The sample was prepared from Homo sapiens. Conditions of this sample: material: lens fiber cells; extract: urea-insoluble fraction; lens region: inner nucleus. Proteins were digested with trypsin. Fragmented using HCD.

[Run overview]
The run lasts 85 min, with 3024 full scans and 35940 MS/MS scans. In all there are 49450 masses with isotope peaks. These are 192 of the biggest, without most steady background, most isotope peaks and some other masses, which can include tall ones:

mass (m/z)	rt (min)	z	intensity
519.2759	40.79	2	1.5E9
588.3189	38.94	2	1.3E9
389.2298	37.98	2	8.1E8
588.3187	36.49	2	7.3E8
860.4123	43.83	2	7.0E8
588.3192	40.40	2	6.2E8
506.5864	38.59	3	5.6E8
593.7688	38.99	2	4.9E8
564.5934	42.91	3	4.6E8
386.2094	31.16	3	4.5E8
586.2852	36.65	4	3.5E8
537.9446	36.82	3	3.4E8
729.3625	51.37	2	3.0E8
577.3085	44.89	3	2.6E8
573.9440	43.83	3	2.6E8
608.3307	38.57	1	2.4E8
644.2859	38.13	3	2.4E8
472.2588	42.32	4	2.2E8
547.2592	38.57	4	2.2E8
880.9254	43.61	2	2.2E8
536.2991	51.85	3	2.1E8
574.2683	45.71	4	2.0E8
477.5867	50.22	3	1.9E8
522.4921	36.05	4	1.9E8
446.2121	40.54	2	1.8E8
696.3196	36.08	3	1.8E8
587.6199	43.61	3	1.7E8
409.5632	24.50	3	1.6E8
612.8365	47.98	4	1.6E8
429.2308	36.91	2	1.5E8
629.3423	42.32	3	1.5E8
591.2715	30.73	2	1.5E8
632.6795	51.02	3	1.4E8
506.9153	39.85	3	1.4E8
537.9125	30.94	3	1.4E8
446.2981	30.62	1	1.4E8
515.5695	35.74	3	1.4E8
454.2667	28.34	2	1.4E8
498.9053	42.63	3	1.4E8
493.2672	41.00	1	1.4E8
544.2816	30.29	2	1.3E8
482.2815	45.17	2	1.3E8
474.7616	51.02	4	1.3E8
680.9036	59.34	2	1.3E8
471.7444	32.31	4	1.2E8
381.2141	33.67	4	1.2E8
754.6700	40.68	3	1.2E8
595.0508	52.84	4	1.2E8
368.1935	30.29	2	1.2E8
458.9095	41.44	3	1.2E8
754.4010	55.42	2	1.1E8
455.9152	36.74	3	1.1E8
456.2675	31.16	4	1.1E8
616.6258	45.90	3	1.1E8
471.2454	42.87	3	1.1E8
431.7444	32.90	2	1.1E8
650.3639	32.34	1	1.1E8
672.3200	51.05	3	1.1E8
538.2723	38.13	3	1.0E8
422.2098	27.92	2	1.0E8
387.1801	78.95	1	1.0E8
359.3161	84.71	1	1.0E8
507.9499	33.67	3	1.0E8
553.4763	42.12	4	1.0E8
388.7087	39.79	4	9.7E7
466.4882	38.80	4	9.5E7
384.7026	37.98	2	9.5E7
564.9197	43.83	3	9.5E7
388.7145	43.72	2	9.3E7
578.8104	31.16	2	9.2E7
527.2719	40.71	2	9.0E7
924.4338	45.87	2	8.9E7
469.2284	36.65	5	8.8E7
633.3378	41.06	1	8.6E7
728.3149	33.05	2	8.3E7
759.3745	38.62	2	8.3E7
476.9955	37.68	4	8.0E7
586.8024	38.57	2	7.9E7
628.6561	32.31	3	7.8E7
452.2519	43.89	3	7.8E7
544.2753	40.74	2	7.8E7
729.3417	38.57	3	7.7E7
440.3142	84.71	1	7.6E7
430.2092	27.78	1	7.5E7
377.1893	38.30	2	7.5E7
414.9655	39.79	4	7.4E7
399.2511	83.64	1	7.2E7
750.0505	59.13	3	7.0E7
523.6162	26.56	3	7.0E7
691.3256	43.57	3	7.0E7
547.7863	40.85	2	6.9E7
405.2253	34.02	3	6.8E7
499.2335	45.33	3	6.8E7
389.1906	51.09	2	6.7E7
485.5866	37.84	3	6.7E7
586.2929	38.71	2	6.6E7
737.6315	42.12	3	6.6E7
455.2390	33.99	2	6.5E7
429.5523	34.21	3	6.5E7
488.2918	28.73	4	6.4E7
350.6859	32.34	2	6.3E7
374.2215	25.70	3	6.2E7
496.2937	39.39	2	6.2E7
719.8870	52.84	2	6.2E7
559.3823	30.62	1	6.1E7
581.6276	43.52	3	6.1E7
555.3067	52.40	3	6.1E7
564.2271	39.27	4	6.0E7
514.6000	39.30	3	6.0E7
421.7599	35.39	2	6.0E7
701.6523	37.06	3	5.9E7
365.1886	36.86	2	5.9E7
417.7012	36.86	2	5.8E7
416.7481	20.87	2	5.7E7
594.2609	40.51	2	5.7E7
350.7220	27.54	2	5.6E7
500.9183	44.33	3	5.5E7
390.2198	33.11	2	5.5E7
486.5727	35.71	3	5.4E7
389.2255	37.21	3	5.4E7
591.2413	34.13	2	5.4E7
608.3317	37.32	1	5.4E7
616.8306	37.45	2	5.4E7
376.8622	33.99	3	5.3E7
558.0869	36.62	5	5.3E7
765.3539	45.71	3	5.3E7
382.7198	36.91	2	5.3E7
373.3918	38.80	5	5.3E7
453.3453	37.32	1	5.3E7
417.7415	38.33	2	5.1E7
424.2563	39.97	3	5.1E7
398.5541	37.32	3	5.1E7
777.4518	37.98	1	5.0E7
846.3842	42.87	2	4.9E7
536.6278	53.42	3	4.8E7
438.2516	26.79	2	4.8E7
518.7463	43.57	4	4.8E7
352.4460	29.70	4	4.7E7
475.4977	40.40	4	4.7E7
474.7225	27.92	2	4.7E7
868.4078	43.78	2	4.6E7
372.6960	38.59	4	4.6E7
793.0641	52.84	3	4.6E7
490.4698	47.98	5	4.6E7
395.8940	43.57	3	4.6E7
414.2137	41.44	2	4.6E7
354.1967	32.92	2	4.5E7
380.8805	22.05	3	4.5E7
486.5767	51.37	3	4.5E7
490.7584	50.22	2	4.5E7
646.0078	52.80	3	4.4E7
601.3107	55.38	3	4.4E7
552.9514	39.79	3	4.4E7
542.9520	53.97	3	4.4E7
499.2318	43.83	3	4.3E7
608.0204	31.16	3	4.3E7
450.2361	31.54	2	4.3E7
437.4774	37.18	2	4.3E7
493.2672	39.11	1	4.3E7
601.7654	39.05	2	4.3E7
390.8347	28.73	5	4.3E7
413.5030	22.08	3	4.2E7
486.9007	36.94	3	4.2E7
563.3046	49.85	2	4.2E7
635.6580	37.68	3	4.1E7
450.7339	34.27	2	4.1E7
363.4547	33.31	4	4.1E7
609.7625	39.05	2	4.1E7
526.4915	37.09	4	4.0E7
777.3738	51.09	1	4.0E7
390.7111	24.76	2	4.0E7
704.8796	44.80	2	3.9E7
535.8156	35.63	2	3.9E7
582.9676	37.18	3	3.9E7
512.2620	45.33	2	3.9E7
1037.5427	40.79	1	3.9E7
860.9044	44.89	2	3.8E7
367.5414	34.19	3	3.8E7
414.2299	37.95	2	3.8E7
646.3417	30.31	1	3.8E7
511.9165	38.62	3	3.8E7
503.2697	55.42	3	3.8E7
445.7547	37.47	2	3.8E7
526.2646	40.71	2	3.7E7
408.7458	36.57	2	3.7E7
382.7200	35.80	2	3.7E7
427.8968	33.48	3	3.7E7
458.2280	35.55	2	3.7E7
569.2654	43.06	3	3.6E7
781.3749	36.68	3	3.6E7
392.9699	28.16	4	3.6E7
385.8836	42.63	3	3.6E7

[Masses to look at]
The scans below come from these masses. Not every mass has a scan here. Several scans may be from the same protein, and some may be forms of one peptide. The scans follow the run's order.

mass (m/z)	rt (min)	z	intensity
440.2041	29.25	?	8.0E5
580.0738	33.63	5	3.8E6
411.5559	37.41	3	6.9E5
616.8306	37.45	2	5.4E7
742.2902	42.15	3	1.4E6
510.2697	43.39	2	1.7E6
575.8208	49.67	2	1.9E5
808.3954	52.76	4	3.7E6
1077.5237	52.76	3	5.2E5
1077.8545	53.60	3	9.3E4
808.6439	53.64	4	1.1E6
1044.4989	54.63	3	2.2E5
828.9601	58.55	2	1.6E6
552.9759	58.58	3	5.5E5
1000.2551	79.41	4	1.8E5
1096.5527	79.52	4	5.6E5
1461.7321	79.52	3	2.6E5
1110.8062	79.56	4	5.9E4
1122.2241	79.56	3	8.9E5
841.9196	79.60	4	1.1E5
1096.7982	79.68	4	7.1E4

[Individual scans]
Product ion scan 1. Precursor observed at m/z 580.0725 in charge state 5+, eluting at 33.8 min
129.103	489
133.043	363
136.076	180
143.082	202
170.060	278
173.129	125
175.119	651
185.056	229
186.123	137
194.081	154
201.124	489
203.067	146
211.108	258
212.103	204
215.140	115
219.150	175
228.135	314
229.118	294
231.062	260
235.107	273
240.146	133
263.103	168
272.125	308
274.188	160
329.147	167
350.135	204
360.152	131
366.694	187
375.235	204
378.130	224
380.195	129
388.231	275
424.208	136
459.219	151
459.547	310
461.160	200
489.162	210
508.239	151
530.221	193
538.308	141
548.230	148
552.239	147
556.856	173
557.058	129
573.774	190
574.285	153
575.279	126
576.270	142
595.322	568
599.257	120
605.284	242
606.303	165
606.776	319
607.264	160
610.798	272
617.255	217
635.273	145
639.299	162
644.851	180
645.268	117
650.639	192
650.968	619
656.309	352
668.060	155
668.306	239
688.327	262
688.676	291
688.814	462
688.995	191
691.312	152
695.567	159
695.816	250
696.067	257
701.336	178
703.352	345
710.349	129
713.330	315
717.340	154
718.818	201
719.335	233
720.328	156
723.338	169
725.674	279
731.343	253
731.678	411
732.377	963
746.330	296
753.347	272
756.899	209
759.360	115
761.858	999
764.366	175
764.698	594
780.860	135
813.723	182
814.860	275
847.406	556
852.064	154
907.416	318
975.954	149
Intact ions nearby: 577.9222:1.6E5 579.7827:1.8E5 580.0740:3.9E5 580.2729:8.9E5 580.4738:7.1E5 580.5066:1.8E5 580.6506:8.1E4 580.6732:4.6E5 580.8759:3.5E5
Explained peaks: 175.119 is y1 +R, 375.235 is y3 +IS, 538.308 is y4 +Y, 595.322 is y5 +G, 732.377 is y6 +H, 366.694 is y6++, 847.406 is y7 +D, 424.208 is y7++, 688.814 is y11++, 459.547 is y11+++, 746.330 is y12++ +N(+0.98), 814.860 is y13++ +H, 907.416 is y15++ +GK, 605.284 is y15+++, 975.954 is y16++ +H, 650.968 is y16+++, 731.678 is y18+++ +EI, 764.698 is y19+++ +V, 813.723 is y20+++ +F, 852.064 is y21+++ +D, 228.135 is b2 +VQ, 703.352 is b12++, 211.108 is b2-NH3, 378.130 is DDF internal, 380.195 is EIH internal, 530.221 is N(+0.98)ERQ(+0.98) internal, 136.076 is immonium Y
Match: VQDDFVEIHGKHN(+0.98)ERQ(+0.98)DDHGYISR
Probability correct: 98%
From: Alpha-crystallin A chain (CRYAA, P02489)

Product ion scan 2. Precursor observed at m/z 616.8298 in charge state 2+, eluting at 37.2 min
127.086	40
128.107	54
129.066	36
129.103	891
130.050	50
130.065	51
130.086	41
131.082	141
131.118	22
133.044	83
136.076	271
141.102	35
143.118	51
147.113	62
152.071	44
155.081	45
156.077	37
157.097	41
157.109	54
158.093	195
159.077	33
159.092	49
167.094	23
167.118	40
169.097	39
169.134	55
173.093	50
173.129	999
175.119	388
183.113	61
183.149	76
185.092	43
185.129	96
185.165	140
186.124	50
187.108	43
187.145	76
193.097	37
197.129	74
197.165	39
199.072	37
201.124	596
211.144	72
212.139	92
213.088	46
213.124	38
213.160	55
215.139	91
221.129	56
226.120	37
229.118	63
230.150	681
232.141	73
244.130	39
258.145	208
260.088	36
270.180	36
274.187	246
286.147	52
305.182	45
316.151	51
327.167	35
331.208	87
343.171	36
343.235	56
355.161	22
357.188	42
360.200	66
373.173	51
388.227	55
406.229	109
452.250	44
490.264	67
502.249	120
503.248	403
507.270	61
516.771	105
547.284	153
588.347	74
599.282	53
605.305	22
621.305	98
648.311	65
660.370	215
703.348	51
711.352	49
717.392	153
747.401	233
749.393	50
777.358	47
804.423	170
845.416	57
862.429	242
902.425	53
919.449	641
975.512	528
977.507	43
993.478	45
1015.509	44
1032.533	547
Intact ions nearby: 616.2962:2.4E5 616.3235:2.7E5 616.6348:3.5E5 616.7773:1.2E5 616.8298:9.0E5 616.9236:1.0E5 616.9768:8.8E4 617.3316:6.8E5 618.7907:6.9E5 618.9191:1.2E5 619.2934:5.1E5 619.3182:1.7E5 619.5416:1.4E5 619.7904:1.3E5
Explained peaks: 175.119 is y1 +R, 274.187 is y2 +V, 547.284 is y4 +SE(+57.02), 660.370 is y5 +I, 717.392 is y6 +G, 804.423 is y7 +S, 919.449 is y8 +D, 1032.533 is y9 +L, 516.771 is y9++, 201.124 is b2 +TV, 157.109 is y1-H2O, 158.093 is y1-NH3, 902.425 is y8-NH3, 1015.509 is y9-NH3, 183.113 is b2-H2O, 173.129 is a2, 258.145 is SGI internal, 260.088 is DSG internal, 316.151 is LDS internal, 355.161 is SE(+57.02)V-H2O internal, 373.173 is SE(+57.02)V internal
Match: TVLDSGISE(+57.02)VR
Probability correct: 70%
From: Alpha-crystallin A chain (CRYAA, P02489), if the peptide is right

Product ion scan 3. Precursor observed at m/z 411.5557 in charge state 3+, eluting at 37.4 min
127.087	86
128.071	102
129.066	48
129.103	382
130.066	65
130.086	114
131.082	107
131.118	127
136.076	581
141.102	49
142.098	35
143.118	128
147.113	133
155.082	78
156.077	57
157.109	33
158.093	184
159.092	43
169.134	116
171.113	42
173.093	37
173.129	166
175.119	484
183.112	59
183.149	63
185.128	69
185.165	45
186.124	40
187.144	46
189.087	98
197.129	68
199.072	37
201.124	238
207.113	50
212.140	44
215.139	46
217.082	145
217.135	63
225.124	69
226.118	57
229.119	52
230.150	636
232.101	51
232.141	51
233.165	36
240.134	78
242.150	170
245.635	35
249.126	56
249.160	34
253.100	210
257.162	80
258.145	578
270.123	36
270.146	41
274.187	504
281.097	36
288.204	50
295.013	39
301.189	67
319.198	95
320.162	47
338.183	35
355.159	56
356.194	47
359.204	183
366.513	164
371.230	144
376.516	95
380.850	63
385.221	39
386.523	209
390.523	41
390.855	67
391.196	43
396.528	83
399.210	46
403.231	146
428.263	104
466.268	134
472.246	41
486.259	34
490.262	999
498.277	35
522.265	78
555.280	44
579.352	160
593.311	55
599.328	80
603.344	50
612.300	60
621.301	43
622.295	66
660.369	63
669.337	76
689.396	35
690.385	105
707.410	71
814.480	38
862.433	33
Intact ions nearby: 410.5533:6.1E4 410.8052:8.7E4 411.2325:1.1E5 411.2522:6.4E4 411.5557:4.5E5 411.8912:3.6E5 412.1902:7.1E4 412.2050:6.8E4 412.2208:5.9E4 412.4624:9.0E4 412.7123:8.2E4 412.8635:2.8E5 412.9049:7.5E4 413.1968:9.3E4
Explained peaks: 175.119 is y1 +R, 274.187 is y2 +V, 403.231 is y3 +E, 490.262 is y4 +S, 245.635 is y4++, 603.344 is y5 +I, 660.369 is y6 +G, 862.433 is y8 +DS, 258.145 is b2 +(+57.02)-TV, 371.230 is b3 +L, 486.259 is b4 +D, 157.109 is y1-H2O, 158.093 is y1-NH3, 257.162 is y2-NH3, 385.221 is y3-H2O, 240.134 is b2-H2O, 555.280 is b5-H2O, 612.300 is b6-H2O, 131.082 is a1, 230.150 is a2
Match: (+57.02)-TVLDSGISEVR
Probability correct: 65%
From: Alpha-crystallin A chain (CRYAA, P02489), if the peptide is right

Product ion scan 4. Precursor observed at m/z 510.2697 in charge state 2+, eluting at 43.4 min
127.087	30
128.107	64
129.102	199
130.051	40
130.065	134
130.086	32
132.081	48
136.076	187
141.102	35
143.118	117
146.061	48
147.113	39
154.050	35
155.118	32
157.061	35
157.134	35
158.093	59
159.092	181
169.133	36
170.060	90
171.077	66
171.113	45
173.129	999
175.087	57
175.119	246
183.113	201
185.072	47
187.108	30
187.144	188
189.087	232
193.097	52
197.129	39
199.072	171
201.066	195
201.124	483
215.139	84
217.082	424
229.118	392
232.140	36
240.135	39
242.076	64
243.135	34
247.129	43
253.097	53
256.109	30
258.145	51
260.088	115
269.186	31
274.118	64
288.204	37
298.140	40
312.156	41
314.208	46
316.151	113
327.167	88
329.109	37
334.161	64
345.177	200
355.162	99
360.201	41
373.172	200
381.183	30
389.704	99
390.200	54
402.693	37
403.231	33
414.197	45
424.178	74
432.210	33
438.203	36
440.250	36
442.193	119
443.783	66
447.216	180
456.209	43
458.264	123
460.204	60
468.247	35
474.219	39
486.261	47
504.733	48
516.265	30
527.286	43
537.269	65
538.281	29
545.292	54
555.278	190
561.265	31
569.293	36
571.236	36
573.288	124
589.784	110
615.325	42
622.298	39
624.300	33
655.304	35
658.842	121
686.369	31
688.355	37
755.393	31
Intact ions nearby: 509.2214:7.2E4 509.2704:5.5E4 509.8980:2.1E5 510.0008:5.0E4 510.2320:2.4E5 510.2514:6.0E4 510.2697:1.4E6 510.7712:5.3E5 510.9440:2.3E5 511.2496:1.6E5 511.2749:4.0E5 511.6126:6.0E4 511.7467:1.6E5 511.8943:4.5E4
Explained peaks: 247.129 is y2 +EV, 334.161 is y3 +S, 201.124 is b2 +TV, 314.208 is b3 +L, 516.265 is b5 +DS, 573.288 is b6 +G, 686.369 is b7 +I, 229.118 is y2-H2O, 316.151 is y3-H2O, 486.261 is y5-H2O, 183.113 is b2-H2O, 555.278 is b6-H2O, 755.393 is b8-H2O, 173.129 is a2, 545.292 is a6, 240.135 is SGI-H2O internal, 242.076 is DSG-H2O internal, 258.145 is SGI internal, 260.088 is DSG internal, 345.177 is SGIS internal, 373.172 is LDSG internal
Match: TVLDSGISEV
Probability correct: 99%
From: Alpha-crystallin A chain (CRYAA, P02489)

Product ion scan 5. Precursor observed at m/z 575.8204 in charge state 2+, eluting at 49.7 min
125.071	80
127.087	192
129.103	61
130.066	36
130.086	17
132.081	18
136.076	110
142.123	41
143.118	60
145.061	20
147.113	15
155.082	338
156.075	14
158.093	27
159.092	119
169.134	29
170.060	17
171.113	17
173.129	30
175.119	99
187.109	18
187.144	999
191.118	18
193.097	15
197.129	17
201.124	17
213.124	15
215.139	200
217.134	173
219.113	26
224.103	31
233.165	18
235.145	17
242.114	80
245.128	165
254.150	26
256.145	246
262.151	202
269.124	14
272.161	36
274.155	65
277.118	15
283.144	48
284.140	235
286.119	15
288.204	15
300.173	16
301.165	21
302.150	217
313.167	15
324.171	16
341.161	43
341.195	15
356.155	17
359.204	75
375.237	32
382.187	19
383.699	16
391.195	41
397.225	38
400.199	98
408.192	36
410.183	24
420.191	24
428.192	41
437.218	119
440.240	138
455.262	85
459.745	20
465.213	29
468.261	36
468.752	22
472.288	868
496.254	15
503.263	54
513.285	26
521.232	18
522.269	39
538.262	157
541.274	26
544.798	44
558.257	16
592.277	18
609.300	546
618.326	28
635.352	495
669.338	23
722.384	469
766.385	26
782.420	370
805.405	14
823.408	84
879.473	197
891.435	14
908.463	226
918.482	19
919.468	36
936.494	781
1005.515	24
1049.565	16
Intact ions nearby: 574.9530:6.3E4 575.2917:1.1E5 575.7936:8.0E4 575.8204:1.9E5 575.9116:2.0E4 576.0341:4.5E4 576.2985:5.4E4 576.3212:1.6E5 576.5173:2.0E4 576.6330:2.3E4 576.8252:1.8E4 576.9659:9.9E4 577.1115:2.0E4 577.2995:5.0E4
Explained peaks: 288.204 is y2 +RL, 375.237 is y3 +S, 472.288 is y4 +P, 635.352 is y5 +Y, 782.420 is y6 +F, 879.473 is y7 +P, 440.240 is y7++, 936.494 is y8 +G, 468.752 is y8++, 215.139 is b2 +TL, 272.161 is b3 +G, 455.262 is y4-NH3, 618.326 is y5-NH3, 918.482 is y8-H2O, 919.468 is y8-NH3, 459.745 is y8-H2O++, 197.129 is b2-H2O, 254.150 is b3-H2O, 187.144 is a2, 127.087 is GP-CO internal, 143.118 is LG-CO internal, 155.082 is GP internal, 171.113 is LG internal, 217.134 is PF-CO internal, 245.128 is PF internal, 302.150 is GPF internal, 341.195 is PSR internal, 408.192 is PFY internal, 465.213 is GPFY internal, 592.277 is PFYPS internal, 136.076 is immonium Y
Match: TLGPFYPSRL
Probability correct: 99%
From: Alpha-crystallin A chain (CRYAA, P02489)

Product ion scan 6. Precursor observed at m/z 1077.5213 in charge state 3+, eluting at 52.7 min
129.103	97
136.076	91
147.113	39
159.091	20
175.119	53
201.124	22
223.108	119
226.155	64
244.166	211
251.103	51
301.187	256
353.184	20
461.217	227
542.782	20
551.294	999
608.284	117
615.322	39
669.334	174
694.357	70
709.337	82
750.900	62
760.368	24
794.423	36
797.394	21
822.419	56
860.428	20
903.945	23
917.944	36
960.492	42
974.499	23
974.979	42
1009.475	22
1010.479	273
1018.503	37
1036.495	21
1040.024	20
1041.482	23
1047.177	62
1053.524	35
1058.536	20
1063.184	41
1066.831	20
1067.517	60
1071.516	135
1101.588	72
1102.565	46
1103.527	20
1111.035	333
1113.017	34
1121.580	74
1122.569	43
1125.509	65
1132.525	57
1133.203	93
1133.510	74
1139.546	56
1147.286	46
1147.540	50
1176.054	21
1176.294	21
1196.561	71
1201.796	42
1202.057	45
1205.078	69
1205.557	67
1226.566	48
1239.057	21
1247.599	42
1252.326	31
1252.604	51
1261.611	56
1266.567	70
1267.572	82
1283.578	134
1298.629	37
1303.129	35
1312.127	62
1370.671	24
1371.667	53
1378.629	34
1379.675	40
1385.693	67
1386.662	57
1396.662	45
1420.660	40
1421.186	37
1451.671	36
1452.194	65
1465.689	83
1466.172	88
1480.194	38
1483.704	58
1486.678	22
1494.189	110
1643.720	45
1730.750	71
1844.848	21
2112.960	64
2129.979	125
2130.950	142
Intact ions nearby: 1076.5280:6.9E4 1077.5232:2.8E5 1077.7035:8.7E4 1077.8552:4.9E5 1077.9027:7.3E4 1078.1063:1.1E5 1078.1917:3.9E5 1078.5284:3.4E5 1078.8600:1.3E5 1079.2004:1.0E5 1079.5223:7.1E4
Explained peaks: 147.113 is y1 +K, 244.166 is y2 +P, 301.187 is y3 +G, 461.217 is y4 +C(+57.02), 608.284 is y5 +F, 709.337 is y6 +T, 822.419 is y7 +L, 1010.479 is y9 +GM, 1125.509 is y10 +D, 1196.561 is y11 +A, 1283.578 is y12 +S, 1396.662 is y13 +L, 1483.704 is y14 +S, 1643.720 is y15 +C(+57.02), 1730.750 is y16 +S, 2129.979 is y20, 1101.588 is b9, 551.294 is b9++, 615.322 is b10++ +Q, 694.357 is b12++ +SA, 750.900 is b13++ +L, 794.423 is b14++ +S, 917.944 is b16++ +C(+57.02)S, 974.499 is b17++ +L, 1053.524 is b19++ +SA, 1111.035 is b20++ +D, 1139.546 is b21++ +G, 1205.078 is b22++ +M, 1261.611 is b23++ +L, 1312.127 is b24++ +T, 1465.689 is b26++ +FC(+57.02), 1494.189 is b27++ +G, 129.103 is y1-H2O, 226.155 is y2-H2O, 1266.567 is y12-NH3, 2112.960 is y20-NH3, 542.782 is b9-NH3++, 1370.671 is b12-NH3, 1252.604 is b23-H2O++, 1303.129 is b24-H2O++, 1071.516 is p-H2O+++, 201.124 is LS internal, 136.076 is immonium Y, 1267.572 is y12-NH3 iso1
Match: RYRLPSNVDQSALSC(+57.02)SLSADGMLTFC(+57.02)GPK
Probability correct: 99%
From: Alpha-crystallin A chain (CRYAA, P02489)

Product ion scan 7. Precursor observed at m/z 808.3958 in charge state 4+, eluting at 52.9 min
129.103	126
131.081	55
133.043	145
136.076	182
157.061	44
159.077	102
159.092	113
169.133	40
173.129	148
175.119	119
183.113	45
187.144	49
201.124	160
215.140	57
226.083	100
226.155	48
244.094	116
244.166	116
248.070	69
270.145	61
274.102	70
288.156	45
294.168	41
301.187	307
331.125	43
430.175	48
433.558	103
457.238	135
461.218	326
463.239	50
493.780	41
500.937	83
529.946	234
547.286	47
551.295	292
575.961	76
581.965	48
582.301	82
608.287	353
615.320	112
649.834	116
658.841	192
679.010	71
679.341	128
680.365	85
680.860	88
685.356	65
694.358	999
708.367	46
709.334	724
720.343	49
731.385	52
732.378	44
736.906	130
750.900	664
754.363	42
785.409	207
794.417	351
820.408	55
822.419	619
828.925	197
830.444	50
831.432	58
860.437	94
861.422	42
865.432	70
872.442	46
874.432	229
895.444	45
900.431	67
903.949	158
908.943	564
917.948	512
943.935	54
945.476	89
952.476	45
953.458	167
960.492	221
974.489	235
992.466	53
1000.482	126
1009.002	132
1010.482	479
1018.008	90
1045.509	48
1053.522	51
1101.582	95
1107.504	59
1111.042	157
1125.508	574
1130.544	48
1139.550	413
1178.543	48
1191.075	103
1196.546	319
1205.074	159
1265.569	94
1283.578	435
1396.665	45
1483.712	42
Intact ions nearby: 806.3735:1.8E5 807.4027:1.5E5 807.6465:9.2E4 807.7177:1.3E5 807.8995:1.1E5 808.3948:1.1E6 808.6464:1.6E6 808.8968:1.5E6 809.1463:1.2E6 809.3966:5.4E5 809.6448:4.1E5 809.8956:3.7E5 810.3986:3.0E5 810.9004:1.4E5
Same neutral mass as scan 6, at another charge and at about the same time. The peaks in common include that scan's y5, y6, y7, y9, y10, y11, y12 and y13.
Explained peaks: 244.166 is y2 +PK, 301.187 is y3 +G, 461.218 is y4 +C(+57.02), 608.287 is y5 +F, 709.334 is y6 +T, 822.419 is y7 +L, 953.458 is y8 +M, 1010.482 is y9 +G, 1125.508 is y10 +D, 1196.546 is y11 +A, 1283.578 is y12 +S, 1396.665 is y13 +L, 493.780 is b8++, 1101.582 is b9 +D, 551.295 is b9++, 615.320 is b10++ +Q, 658.841 is b11++ +S, 694.358 is b12++ +A, 463.239 is b12+++, 750.900 is b13++ +L, 500.937 is b13+++, 794.417 is b14++ +S, 529.946 is b14+++, 874.432 is b15++ +C(+57.02), 917.948 is b16++ +S, 974.489 is b17++ +L, 1018.008 is b18++ +S, 679.010 is b18+++, 1053.522 is b19++ +A, 1111.042 is b20++ +D, 1139.550 is b21++ +G, 1205.074 is b22++ +M, 129.103 is y1-H2O, 226.155 is y2-H2O, 992.466 is y9-H2O, 1107.504 is y10-H2O, 1178.543 is y11-H2O, 1265.569 is y12-H2O, 649.834 is b11-H2O++, 685.356 is b12-H2O++, 785.409 is b14-H2O++, 865.432 is b15-H2O++, 908.943 is b16-H2O++, 1009.002 is b18-H2O++, 1130.544 is b21-H2O++, 131.081 is SA-CO internal, 159.077 is SA internal, 173.129 is LS-CO internal, 183.113 is LS-H2O internal, 187.144 is LT-CO internal, 201.124 is LS internal, 215.140 is LT internal, 244.094 is DQ internal, 248.070 is SC(+57.02) internal, 270.145 is SLS-H2O internal, 274.102 is SAD internal, 288.156 is SLS internal, 331.125 is DQS internal, 133.043 is immonium C(cam), 136.076 is immonium Y, 679.341 is b18+++ iso1
Match: RYRLPSNVDQSALSC(+57.02)SLSADGMLTFC(+57.02)GPK
Probability correct: 99%
From: Alpha-crystallin A chain (CRYAA, P02489)

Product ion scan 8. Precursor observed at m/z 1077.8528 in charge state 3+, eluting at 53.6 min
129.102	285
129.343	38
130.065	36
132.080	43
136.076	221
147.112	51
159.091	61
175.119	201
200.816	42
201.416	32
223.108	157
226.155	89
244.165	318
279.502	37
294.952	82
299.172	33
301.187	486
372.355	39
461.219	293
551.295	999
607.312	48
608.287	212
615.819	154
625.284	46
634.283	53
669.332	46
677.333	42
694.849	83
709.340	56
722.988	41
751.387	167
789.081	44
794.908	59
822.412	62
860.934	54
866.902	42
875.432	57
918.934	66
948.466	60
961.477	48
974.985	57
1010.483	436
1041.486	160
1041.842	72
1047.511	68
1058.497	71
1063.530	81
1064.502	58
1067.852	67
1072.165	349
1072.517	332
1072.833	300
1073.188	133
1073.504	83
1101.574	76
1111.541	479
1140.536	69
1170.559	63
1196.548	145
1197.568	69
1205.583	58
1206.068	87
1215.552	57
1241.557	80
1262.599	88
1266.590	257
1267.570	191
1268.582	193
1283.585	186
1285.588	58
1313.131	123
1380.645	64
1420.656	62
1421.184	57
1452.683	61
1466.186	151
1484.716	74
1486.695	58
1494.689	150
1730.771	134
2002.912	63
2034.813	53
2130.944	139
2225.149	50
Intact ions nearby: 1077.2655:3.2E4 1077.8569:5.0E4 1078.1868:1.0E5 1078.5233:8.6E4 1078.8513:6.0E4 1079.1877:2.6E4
Against scan 7, the neutral mass is about 0.98 Da heavier. Shared peaks include that scan's y3, y4, y5, y6, y7, y9, y11 and y12. Moved by the same mass, divided by the ion's charge: scan 7's b10++ to 615.819, b12++ to 694.849, b13++ to 751.387, b14++ to 794.908, b17++ to 974.985.
Explained peaks: 147.112 is y1 +K, 244.165 is y2 +P, 301.187 is y3 +G, 461.219 is y4 +C(+57.02), 608.287 is y5 +F, 709.340 is y6 +T, 822.412 is y7 +L, 1010.483 is y9 +GM, 1196.548 is y11 +AD, 1283.585 is y12 +S, 1730.771 is y16, 2130.944 is y20, 1101.574 is b9, 551.295 is b9++, 615.819 is b10++ +Q(+0.98), 694.849 is b12++ +SA, 751.387 is b13++ +L, 794.908 is b14++ +S, 974.985 is b17++ +C(+57.02)SL, 1111.541 is b20++ +SAD, 1205.583 is b22++ +GM, 1466.186 is b26++, 1494.689 is b27++ +G, 129.102 is y1-H2O, 226.155 is y2-H2O, 607.312 is b10-NH3++, 1072.165 is p-NH3+++, 136.076 is immonium Y
Match: RYRLPSNVDQ(+0.98)SALSC(+57.02)SLSADGMLTFC(+57.02)GPK
Probability correct: 98%
From: Alpha-crystallin A chain (CRYAA, P02489)

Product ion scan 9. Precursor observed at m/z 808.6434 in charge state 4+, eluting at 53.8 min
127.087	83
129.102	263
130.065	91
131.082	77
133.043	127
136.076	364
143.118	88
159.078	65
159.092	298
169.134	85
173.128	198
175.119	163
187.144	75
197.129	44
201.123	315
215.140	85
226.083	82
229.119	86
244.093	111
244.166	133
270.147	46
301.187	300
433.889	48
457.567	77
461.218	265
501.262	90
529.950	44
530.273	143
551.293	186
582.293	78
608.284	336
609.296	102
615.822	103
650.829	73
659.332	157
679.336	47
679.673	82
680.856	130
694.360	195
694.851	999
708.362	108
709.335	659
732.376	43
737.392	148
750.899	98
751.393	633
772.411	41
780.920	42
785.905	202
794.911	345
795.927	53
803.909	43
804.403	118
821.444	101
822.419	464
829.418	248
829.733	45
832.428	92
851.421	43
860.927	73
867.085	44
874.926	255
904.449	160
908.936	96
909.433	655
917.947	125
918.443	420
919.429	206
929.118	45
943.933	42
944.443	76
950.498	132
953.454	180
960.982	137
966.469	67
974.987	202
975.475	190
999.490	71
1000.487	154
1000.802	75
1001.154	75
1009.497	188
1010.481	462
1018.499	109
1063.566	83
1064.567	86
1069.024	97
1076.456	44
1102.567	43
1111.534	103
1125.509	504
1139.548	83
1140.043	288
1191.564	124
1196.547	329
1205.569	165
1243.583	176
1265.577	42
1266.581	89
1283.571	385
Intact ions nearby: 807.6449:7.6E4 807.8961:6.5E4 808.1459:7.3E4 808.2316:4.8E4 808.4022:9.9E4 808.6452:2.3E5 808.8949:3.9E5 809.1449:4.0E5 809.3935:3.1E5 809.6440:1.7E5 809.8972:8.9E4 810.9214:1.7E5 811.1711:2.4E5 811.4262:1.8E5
The same neutral mass as scan 8, in a different charge state and at about the same time. Recurring here: that scan's y3, y4, y5, y6, y7, y9, y11 and y12.
Explained peaks: 244.166 is y2 +PK, 301.187 is y3 +G, 461.218 is y4 +C(+57.02), 608.284 is y5 +F, 709.335 is y6 +T, 822.419 is y7 +L, 953.454 is y8 +M, 1010.481 is y9 +G, 1125.509 is y10 +D, 1196.547 is y11 +A, 1283.571 is y12 +S, 551.293 is b9++, 615.822 is b10++ +Q(+0.98), 659.332 is b11++ +S, 694.851 is b12++ +A, 751.393 is b13++ +L, 501.262 is b13+++, 794.911 is b14++ +S, 530.273 is b14+++, 874.926 is b15++ +C(+57.02), 918.443 is b16++ +S, 974.987 is b17++ +L, 1018.499 is b18++ +S, 679.336 is b18+++, 1111.534 is b20++ +AD, 1140.043 is b21++ +G, 1205.569 is b22++ +M, 129.102 is y1-H2O, 804.403 is y7-H2O, 1265.577 is y12-H2O, 785.905 is b14-H2O++, 909.433 is b16-H2O++, 966.469 is b17-NH3++, 1009.497 is b18-H2O++, 131.082 is SA-CO internal, 159.078 is SA internal, 173.128 is LS-CO internal, 187.144 is LT-CO internal, 197.129 is LT-H2O internal, 201.123 is LS internal, 215.140 is LT internal, 244.093 is ADG internal, 133.043 is immonium C(cam), 136.076 is immonium Y, 679.673 is b18+++ iso1
Match: RYRLPSNVDQ(+0.98)SALSC(+57.02)SLSADGMLTFC(+57.02)GPK
Probability correct: 60%
Other possibilities: RYRLPSN(+0.98)VDQSALSC(+57.02)SLSADGMLTFC(+57.02)GPK - 35%
The fragments leave the site open.
From: Alpha-crystallin A chain (CRYAA, P02489)

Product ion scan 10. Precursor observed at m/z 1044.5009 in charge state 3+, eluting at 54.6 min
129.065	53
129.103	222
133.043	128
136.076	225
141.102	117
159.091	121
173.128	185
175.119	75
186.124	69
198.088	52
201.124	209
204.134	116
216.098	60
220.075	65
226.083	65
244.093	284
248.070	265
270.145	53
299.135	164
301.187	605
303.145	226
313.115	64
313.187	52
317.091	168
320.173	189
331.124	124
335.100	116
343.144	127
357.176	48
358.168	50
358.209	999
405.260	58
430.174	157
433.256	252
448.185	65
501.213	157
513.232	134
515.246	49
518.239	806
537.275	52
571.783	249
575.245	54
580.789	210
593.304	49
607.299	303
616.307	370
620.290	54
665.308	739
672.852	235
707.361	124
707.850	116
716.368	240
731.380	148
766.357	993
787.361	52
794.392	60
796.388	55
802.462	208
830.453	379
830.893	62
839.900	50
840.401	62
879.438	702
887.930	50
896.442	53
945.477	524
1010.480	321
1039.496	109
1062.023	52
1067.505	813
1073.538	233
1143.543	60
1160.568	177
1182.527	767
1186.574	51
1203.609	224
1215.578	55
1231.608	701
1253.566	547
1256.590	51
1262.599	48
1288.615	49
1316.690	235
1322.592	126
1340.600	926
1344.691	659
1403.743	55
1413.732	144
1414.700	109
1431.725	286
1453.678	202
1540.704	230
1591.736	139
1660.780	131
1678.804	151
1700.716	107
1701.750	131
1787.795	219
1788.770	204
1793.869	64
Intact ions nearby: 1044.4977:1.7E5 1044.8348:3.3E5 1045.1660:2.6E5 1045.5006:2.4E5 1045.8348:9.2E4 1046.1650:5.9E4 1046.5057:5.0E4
Explained peaks: -
Match: unknown

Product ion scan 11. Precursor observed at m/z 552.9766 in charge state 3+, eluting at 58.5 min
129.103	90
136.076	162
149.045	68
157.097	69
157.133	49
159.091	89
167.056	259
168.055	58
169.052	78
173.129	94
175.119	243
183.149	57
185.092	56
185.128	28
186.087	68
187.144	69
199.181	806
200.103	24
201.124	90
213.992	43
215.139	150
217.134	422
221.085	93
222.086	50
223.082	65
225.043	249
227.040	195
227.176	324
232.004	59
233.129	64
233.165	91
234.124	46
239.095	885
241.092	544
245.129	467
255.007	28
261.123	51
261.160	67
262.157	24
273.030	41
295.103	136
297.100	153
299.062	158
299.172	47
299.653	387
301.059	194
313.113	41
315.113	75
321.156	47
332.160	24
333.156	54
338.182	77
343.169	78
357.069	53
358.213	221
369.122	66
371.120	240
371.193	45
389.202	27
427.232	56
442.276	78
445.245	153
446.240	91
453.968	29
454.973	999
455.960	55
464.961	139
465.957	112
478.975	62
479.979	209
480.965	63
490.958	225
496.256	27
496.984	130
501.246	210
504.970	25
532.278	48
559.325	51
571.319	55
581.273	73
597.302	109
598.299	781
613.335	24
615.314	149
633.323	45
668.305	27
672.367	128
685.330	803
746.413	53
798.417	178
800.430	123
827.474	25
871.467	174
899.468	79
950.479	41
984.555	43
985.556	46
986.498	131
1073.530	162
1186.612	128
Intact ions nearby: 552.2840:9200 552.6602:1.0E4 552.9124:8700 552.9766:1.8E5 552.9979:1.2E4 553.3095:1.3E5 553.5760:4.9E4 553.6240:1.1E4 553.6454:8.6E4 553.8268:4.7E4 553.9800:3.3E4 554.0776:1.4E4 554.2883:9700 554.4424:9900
Explained peaks: 175.119 is y1 +R, 338.182 is y2 +Y, 501.246 is y3 +Y, 598.299 is y4 +P, 299.653 is y4++, 685.330 is y5 +S, 343.169 is y5++, 798.417 is y6 +I, 899.468 is y7 +T, 986.498 is y8 +S, 1073.530 is y9 +S, 1186.612 is y10 +L, 227.176 is b2 +LL, 321.156 is y2-NH3, 581.273 is y4-NH3, 668.305 is y5-NH3, 199.181 is a2, 358.213 is LPF internal, 389.202 is LSST internal, 445.245 is PFLS internal, 532.278 is PFLSS internal, 633.323 is PFLSST internal, 136.076 is immonium Y
Match: LLPFLSSTISPYYR
Probability correct: 99%
From: Alpha-crystallin A chain (CRYAA, P02489)

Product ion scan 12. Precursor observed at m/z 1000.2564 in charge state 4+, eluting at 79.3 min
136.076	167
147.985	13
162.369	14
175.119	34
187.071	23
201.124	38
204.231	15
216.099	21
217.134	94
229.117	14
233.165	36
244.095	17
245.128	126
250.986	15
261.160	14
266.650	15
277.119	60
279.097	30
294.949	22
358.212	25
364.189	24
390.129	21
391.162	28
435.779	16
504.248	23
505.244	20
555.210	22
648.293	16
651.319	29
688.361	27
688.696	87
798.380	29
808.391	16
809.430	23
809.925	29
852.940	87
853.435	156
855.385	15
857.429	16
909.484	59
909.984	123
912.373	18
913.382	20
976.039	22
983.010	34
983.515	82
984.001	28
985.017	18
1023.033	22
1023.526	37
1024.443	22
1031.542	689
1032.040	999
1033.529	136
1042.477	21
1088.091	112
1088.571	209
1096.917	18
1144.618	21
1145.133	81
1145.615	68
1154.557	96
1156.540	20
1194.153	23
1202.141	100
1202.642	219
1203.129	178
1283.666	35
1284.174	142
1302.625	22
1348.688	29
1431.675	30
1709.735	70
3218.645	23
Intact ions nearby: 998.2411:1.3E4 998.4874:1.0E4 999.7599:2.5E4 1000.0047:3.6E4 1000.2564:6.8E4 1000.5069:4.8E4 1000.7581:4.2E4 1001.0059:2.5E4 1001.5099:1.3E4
Explained peaks: 175.119 is y1 +R, 809.430 is y13++, 852.940 is y14++ +S, 909.484 is y15++ +L, 983.010 is y16++ +F, 1031.542 is y17++ +P, 1088.091 is y18++ +L, 1144.618 is y19++ +L, 1202.141 is y20++ +D, 1283.666 is y21++ +Y, 261.160 is b2 +LF, 504.248 is b4 +DQ, 651.319 is b5 +F, 798.380 is b6 +F, 1154.557 is b10, 1023.033 is y17-NH3++, 1024.443 is b9-NH3, 233.165 is a2, 244.095 is GEG internal, 358.212 is LPF internal, 391.162 is FDQ internal, 555.210 is FEYD internal, 136.076 is immonium Y, 809.925 is y13++ iso1, 853.435 is y14++ iso1, 909.984 is y15++ iso1, 983.515 is y16++ iso1, 1023.526 is y17-NH3++ iso1, 1032.040 is y17++ iso1, 1202.642 is y20++ iso1, 1284.174 is y21++ iso1
Match: LFDQFFGEGLFEYDLLPFLSSTISPYYRQSLFR picked at isotope +2
Probability correct: 80%
Other possibilities: LFDQFFGEGLFEYDLLPFLSSTISPYYRQ(+0.98)SLFR picked at isotope +1 - 10%
The 1 Da shift has two readings: isotope or deamidation.
From: Alpha-crystallin A chain (CRYAA, P02489)

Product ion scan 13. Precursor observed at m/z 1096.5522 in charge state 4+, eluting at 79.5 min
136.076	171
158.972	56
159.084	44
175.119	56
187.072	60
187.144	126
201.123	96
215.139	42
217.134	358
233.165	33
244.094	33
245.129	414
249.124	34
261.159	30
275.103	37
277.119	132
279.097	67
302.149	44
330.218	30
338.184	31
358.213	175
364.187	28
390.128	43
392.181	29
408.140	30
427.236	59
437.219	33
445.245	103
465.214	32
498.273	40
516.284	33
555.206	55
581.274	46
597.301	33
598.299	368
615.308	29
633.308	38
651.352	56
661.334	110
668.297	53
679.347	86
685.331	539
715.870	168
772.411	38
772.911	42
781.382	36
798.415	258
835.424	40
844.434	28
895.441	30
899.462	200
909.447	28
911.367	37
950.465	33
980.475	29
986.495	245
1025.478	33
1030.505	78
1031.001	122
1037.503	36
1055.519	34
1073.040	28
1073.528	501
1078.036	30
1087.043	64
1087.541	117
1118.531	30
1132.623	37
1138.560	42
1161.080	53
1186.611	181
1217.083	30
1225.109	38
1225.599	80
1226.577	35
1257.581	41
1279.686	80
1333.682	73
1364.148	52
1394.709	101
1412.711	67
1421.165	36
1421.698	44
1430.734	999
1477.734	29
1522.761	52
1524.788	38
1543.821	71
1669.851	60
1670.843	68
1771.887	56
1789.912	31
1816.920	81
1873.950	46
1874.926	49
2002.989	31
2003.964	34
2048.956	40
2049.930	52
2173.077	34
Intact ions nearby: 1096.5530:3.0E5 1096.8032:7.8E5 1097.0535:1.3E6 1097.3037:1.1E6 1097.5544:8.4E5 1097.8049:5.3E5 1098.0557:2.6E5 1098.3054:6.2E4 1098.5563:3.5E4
Compared with scan 11, the neutral mass is about 2726.27 Da heavier. The peaks in common include that scan's y2, y4, y5, y6, y7, y8, y9 and y10.
Explained peaks: 175.119 is y1 +R, 338.184 is y2 +Y, 598.299 is y4 +PY, 685.331 is y5 +S, 798.415 is y6 +I, 899.462 is y7 +T, 986.495 is y8 +S, 1073.528 is y9 +S, 1186.611 is y10 +L, 1333.682 is y11 +F, 1430.734 is y12 +P, 715.870 is y12++, 1543.821 is y13 +L, 772.411 is y13++, 215.139 is b2 +TL, 516.284 is b5 +GPF, 679.347 is b6 +Y, 1132.623 is b10, 1279.686 is b11 +F, 1394.709 is b12 +D, 1522.761 is b13 +Q, 1669.851 is b14 +F, 835.424 is b14++, 1816.920 is b15 +F, 1873.950 is b16 +G, 2002.989 is b17 +E, 1030.505 is b18++ +G, 2173.077 is b19 +L, 1087.043 is b19++, 1225.109 is b21++ +FE, 1364.148 is b23++ +YD, 581.274 is y4-NH3, 668.297 is y5-NH3, 781.382 is y6-NH3, 1055.519 is y9-H2O, 1412.711 is y12-H2O, 498.273 is b5-H2O, 661.334 is b6-H2O, 1078.036 is b19-H2O++, 187.144 is a2, 651.352 is a6, 187.072 is GE internal, 201.123 is LS internal, 217.134 is PF-CO internal, 233.165 is LF-CO internal, 244.094 is DQ internal, 245.129 is PF internal, 249.124 is FE-CO internal, 261.159 is LF internal, 277.119 is FE internal, 279.097 is YD internal, 302.149 is GPF internal, 358.213 is LPF internal, 390.128 is EYD-H2O internal, 392.181 is YDL internal, 408.140 is EYD internal, 445.245 is PFLS internal, 465.214 is GPFY internal, 555.206 is FEYD internal, 136.076 is immonium Y, 772.911 is y13++ iso1, 1031.001 is b18++ iso1, 1087.541 is b19++ iso1, 1670.843 is b14 iso1
Match: TLGPFYPSRLFDQFFGEGLFEYDLLPFLSSTISPYYR
Probability correct: 99%
From: Alpha-crystallin A chain (CRYAA, P02489)

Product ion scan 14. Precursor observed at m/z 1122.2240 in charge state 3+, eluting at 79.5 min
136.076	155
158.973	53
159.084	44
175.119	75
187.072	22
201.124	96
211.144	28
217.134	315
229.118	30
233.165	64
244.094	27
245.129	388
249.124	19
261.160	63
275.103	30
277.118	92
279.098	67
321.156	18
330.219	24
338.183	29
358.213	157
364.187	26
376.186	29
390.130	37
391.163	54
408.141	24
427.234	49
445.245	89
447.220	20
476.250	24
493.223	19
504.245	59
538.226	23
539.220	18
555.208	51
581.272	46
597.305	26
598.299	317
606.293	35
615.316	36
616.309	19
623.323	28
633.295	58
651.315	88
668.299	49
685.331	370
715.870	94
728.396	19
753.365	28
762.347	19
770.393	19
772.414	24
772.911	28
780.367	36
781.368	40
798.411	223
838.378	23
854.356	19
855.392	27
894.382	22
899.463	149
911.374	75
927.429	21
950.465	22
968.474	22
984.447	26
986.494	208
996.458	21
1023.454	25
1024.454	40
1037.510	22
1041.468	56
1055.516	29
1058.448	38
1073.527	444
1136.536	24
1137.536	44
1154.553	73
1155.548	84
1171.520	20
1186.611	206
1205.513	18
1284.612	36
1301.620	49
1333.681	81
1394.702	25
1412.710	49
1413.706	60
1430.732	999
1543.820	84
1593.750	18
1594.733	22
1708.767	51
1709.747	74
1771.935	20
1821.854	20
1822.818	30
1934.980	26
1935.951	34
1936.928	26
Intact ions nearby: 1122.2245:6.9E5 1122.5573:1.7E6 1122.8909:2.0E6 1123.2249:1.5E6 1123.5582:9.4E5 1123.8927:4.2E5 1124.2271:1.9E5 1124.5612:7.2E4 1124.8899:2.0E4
Compared with scan 13, the neutral mass is about 1018.53 Da lighter. Recurring here: that scan's y8, y9, y10, y11, y12, y12++, y13 and y13++. Shifted by that mass: scan 13's b11 to 261.160 (b2 here), b12 to 376.186 (b3 here), b13 to 504.245 (b4 here), b14 to 651.315 (b5 here), b17 to 984.447 (b8 here).
Explained peaks: 175.119 is y1 +R, 338.183 is y2 +Y, 598.299 is y4 +PY, 685.331 is y5 +S, 798.411 is y6 +I, 899.463 is y7 +T, 986.494 is y8 +S, 1073.527 is y9 +S, 1186.611 is y10 +L, 1333.681 is y11 +F, 1430.732 is y12 +P, 715.870 is y12++, 1543.820 is y13 +L, 772.414 is y13++, 1771.935 is y15 +DL, 1934.980 is y16 +Y, 261.160 is b2 +LF, 376.186 is b3 +D, 504.245 is b4 +Q, 651.315 is b5 +F, 984.447 is b8 +FGE, 1041.468 is b9 +G, 1154.553 is b10 +L, 1301.620 is b11 +F, 1708.767 is b14 +EYD, 1821.854 is b15 +L, 321.156 is y2-NH3, 581.272 is y4-NH3, 668.299 is y5-NH3, 1055.516 is y9-H2O, 1412.710 is y12-H2O, 1413.706 is y12-NH3, 780.367 is b6-H2O, 838.378 is b7-NH3, 1023.454 is b9-H2O, 1136.536 is b10-H2O, 1137.536 is b10-NH3, 233.165 is a2, 476.250 is a4, 623.323 is a5, 187.072 is GE internal, 201.124 is LS internal, 211.144 is LP internal, 217.134 is PF-CO internal, 229.118 is DL internal, 244.094 is DQ internal, 245.129 is PF internal, 249.124 is FE-CO internal, 277.118 is FE internal, 279.098 is YD internal, 358.213 is LPF internal, 390.130 is EYD-H2O internal, 391.163 is FDQ internal, 408.141 is EYD internal, 445.245 is PFLS internal, 555.208 is FEYD internal, 136.076 is immonium Y, 772.911 is y13++ iso1, 1155.548 is b10 iso1
Match: LFDQFFGEGLFEYDLLPFLSSTISPYYR
Probability correct: 99%
From: Alpha-crystallin A chain (CRYAA, P02489)

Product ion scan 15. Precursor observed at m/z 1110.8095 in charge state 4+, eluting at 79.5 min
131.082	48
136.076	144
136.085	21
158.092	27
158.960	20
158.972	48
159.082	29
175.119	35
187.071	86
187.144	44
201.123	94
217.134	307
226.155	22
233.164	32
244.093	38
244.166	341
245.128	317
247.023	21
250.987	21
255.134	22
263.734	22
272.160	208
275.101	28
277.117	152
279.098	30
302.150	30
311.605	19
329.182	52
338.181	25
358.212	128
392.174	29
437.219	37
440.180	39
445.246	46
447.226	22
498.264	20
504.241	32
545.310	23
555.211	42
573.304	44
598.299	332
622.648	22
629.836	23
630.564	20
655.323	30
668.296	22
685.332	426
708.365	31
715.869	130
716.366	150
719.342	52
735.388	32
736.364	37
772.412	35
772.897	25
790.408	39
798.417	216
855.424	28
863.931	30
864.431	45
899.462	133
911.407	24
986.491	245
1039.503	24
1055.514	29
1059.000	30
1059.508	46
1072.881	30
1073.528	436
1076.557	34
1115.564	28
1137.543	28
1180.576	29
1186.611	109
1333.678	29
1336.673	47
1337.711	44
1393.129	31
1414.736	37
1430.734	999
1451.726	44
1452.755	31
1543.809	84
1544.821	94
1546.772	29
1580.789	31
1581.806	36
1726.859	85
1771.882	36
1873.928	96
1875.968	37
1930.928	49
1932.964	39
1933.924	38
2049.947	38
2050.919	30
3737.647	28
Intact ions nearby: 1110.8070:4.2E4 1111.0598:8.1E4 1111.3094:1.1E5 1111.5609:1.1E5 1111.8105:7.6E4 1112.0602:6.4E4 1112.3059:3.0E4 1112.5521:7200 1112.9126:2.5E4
Explained peaks: 175.119 is y1 +R, 338.181 is y2 +Y, 598.299 is y4 +PY, 685.332 is y5 +S, 798.417 is y6 +I, 899.462 is y7 +T, 986.491 is y8 +S, 1073.528 is y9 +S, 1186.611 is y10 +L, 1333.678 is y11 +F, 1430.734 is y12 +P, 715.869 is y12++, 1543.809 is y13 +L, 772.412 is y13++, 272.160 is b2 +(+57.02)-TL, 329.182 is b3 +G, 573.304 is b5 +PF, 736.364 is b6 +Y, 1076.557 is b9 +PSR, 1451.726 is b12 +LFD, 790.408 is b13++ +Q, 1726.859 is b14 +F, 863.931 is b14++, 1873.928 is b15 +F, 1930.928 is b16 +G, 1059.000 is b18++ +EG, 1115.564 is b19++ +L, 158.092 is y1-NH3, 668.296 is y5-NH3, 1055.514 is y9-H2O, 855.424 is b14-NH3++, 1180.576 is b20-NH3++, 131.082 is a1, 244.166 is a2, 545.310 is a5, 187.071 is GE internal, 201.123 is LS internal, 217.134 is PF-CO internal, 244.093 is DQ internal, 245.128 is PF internal, 277.117 is FE internal, 279.098 is YD internal, 302.150 is GPF internal, 358.212 is LPF internal, 440.180 is FEY internal, 445.246 is PFLS internal, 447.226 is EGLF internal, 555.211 is FEYD internal, 136.076 is immonium Y, 716.366 is y12++ iso1, 864.431 is b14++ iso1, 1059.508 is b18++ iso1, 1544.821 is y13 iso1
Match: (+57.02)-TLGPFYPSRLFDQFFGEGLFEYDLLPFLSSTISPYYR
Probability correct: 50%
From: Alpha-crystallin A chain (CRYAA, P02489), if the peptide is right

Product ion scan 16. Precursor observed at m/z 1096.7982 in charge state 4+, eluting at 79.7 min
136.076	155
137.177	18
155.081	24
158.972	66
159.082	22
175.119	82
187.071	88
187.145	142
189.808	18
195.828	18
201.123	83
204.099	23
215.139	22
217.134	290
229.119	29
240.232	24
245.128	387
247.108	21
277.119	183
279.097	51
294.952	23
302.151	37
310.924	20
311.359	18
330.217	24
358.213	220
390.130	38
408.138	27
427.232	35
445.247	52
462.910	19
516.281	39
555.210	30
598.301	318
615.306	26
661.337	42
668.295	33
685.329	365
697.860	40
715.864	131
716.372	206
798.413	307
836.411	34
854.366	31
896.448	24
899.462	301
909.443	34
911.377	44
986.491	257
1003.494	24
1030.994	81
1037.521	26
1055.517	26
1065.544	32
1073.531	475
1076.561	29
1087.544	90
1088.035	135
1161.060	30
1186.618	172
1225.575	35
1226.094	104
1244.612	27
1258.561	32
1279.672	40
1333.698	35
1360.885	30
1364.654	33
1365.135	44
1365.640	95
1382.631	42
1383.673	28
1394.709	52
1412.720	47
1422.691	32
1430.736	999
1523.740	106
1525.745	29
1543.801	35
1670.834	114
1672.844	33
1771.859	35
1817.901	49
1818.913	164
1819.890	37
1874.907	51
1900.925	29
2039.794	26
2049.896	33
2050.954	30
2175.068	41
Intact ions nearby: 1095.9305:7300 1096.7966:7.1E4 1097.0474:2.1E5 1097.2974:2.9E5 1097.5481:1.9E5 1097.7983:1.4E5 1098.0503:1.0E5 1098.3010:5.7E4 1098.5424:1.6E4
Compared with scan 13, the neutral mass is about 0.98 Da heavier. Recurring here: scan 13's y7, y8, y9, y10, y11, y12, y12++ and y13. Shifted by that mass, divided by the ion's charge: that scan's b13 to 1523.740, b14 to 1670.834, b15 to 1817.901, b16 to 1874.907, b18++ to 1030.994.
Explained peaks: 175.119 is y1 +R, 598.301 is y4 +PYY, 685.329 is y5 +S, 798.413 is y6 +I, 899.462 is y7 +T, 986.491 is y8 +S, 1073.531 is y9 +S, 1186.618 is y10 +L, 1333.698 is y11 +F, 1430.736 is y12 +P, 715.864 is y12++, 1543.801 is y13 +L, 215.139 is b2 +TL, 516.281 is b5 +GPF, 1279.672 is b11, 1394.709 is b12 +D, 697.860 is b12++, 1523.740 is b13 +Q(+0.98), 1670.834 is b14 +F, 1817.901 is b15 +F, 909.443 is b15++, 1874.907 is b16 +G, 1030.994 is b18++ +EG, 1087.544 is b19++ +L, 1161.060 is b20++ +F, 1225.575 is b21++ +E, 1364.654 is b23++ +YD, 668.295 is y5-NH3, 1055.517 is y9-H2O, 1412.720 is y12-H2O, 1422.691 is y24-NH3++, 661.337 is b6-H2O, 187.145 is a2, 155.081 is GP internal, 187.071 is GE internal, 201.123 is LS internal, 217.134 is PF-CO internal, 229.119 is DL internal, 245.128 is PF internal, 277.119 is Q(+0.98)F internal, 279.097 is YD internal, 302.151 is GPF internal, 358.213 is LPF internal, 390.130 is EYD-H2O internal, 408.138 is EYD internal, 445.247 is PFLS internal, 555.210 is FEYD internal, 716.372 is PSRLFD internal, 136.076 is immonium Y
Match: TLGPFYPSRLFDQ(+0.98)FFGEGLFEYDLLPFLSSTISPYYR
Probability correct: 99%
From: Alpha-crystallin A chain (CRYAA, P02489)

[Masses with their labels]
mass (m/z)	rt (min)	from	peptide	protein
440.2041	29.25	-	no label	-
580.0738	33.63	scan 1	VQDDFVEIHGKHN(+0.98)ERQ(+0.98)DDHGYISR	CRYAA
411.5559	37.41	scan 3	(+57.02)-TVLDSGISEVR (uncertain)	CRYAA, if the peptide is right
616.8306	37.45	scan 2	TVLDSGISE(+57.02)VR (uncertain)	CRYAA, if the peptide is right
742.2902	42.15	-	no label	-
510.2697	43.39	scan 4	TVLDSGISEV	CRYAA
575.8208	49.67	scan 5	TLGPFYPSRL	CRYAA
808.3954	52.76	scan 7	RYRLPSNVDQSALSC(+57.02)SLSADGMLTFC(+57.02)GPK	CRYAA
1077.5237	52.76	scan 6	RYRLPSNVDQSALSC(+57.02)SLSADGMLTFC(+57.02)GPK	CRYAA
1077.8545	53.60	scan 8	RYRLPSNVDQ(+0.98)SALSC(+57.02)SLSADGMLTFC(+57.02)GPK	CRYAA
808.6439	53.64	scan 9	RYRLPSNVDQ(+0.98)SALSC(+57.02)SLSADGMLTFC(+57.02)GPK (site uncertain)	CRYAA
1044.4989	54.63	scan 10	no label	-
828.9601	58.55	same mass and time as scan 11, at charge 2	LLPFLSSTISPYYR	CRYAA
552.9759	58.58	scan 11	LLPFLSSTISPYYR	CRYAA
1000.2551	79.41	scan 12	LFDQFFGEGLFEYDLLPFLSSTISPYYRQSLFR picked at isotope +2 (uncertain)	CRYAA
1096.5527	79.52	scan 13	TLGPFYPSRLFDQFFGEGLFEYDLLPFLSSTISPYYR	CRYAA
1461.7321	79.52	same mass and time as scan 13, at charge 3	TLGPFYPSRLFDQFFGEGLFEYDLLPFLSSTISPYYR	CRYAA
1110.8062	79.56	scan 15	(+57.02)-TLGPFYPSRLFDQFFGEGLFEYDLLPFLSSTISPYYR (only a guess)	CRYAA, if the peptide is right
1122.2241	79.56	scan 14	LFDQFFGEGLFEYDLLPFLSSTISPYYR	CRYAA
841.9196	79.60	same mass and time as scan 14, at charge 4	LFDQFFGEGLFEYDLLPFLSSTISPYYR	CRYAA
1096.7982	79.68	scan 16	TLGPFYPSRLFDQ(+0.98)FFGEGLFEYDLLPFLSSTISPYYR	CRYAA

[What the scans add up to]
- Scans 1, 4, 5, 6, 7, 8, 9, 11, 12, 13, 14 and 16: 8 peptides of Alpha-crystallin A chain (CRYAA, P02489). These scans cover residues 13-64, 89-112 and 117-145 of its 173 residues. Scans 2, 3 and 15 may belong here too.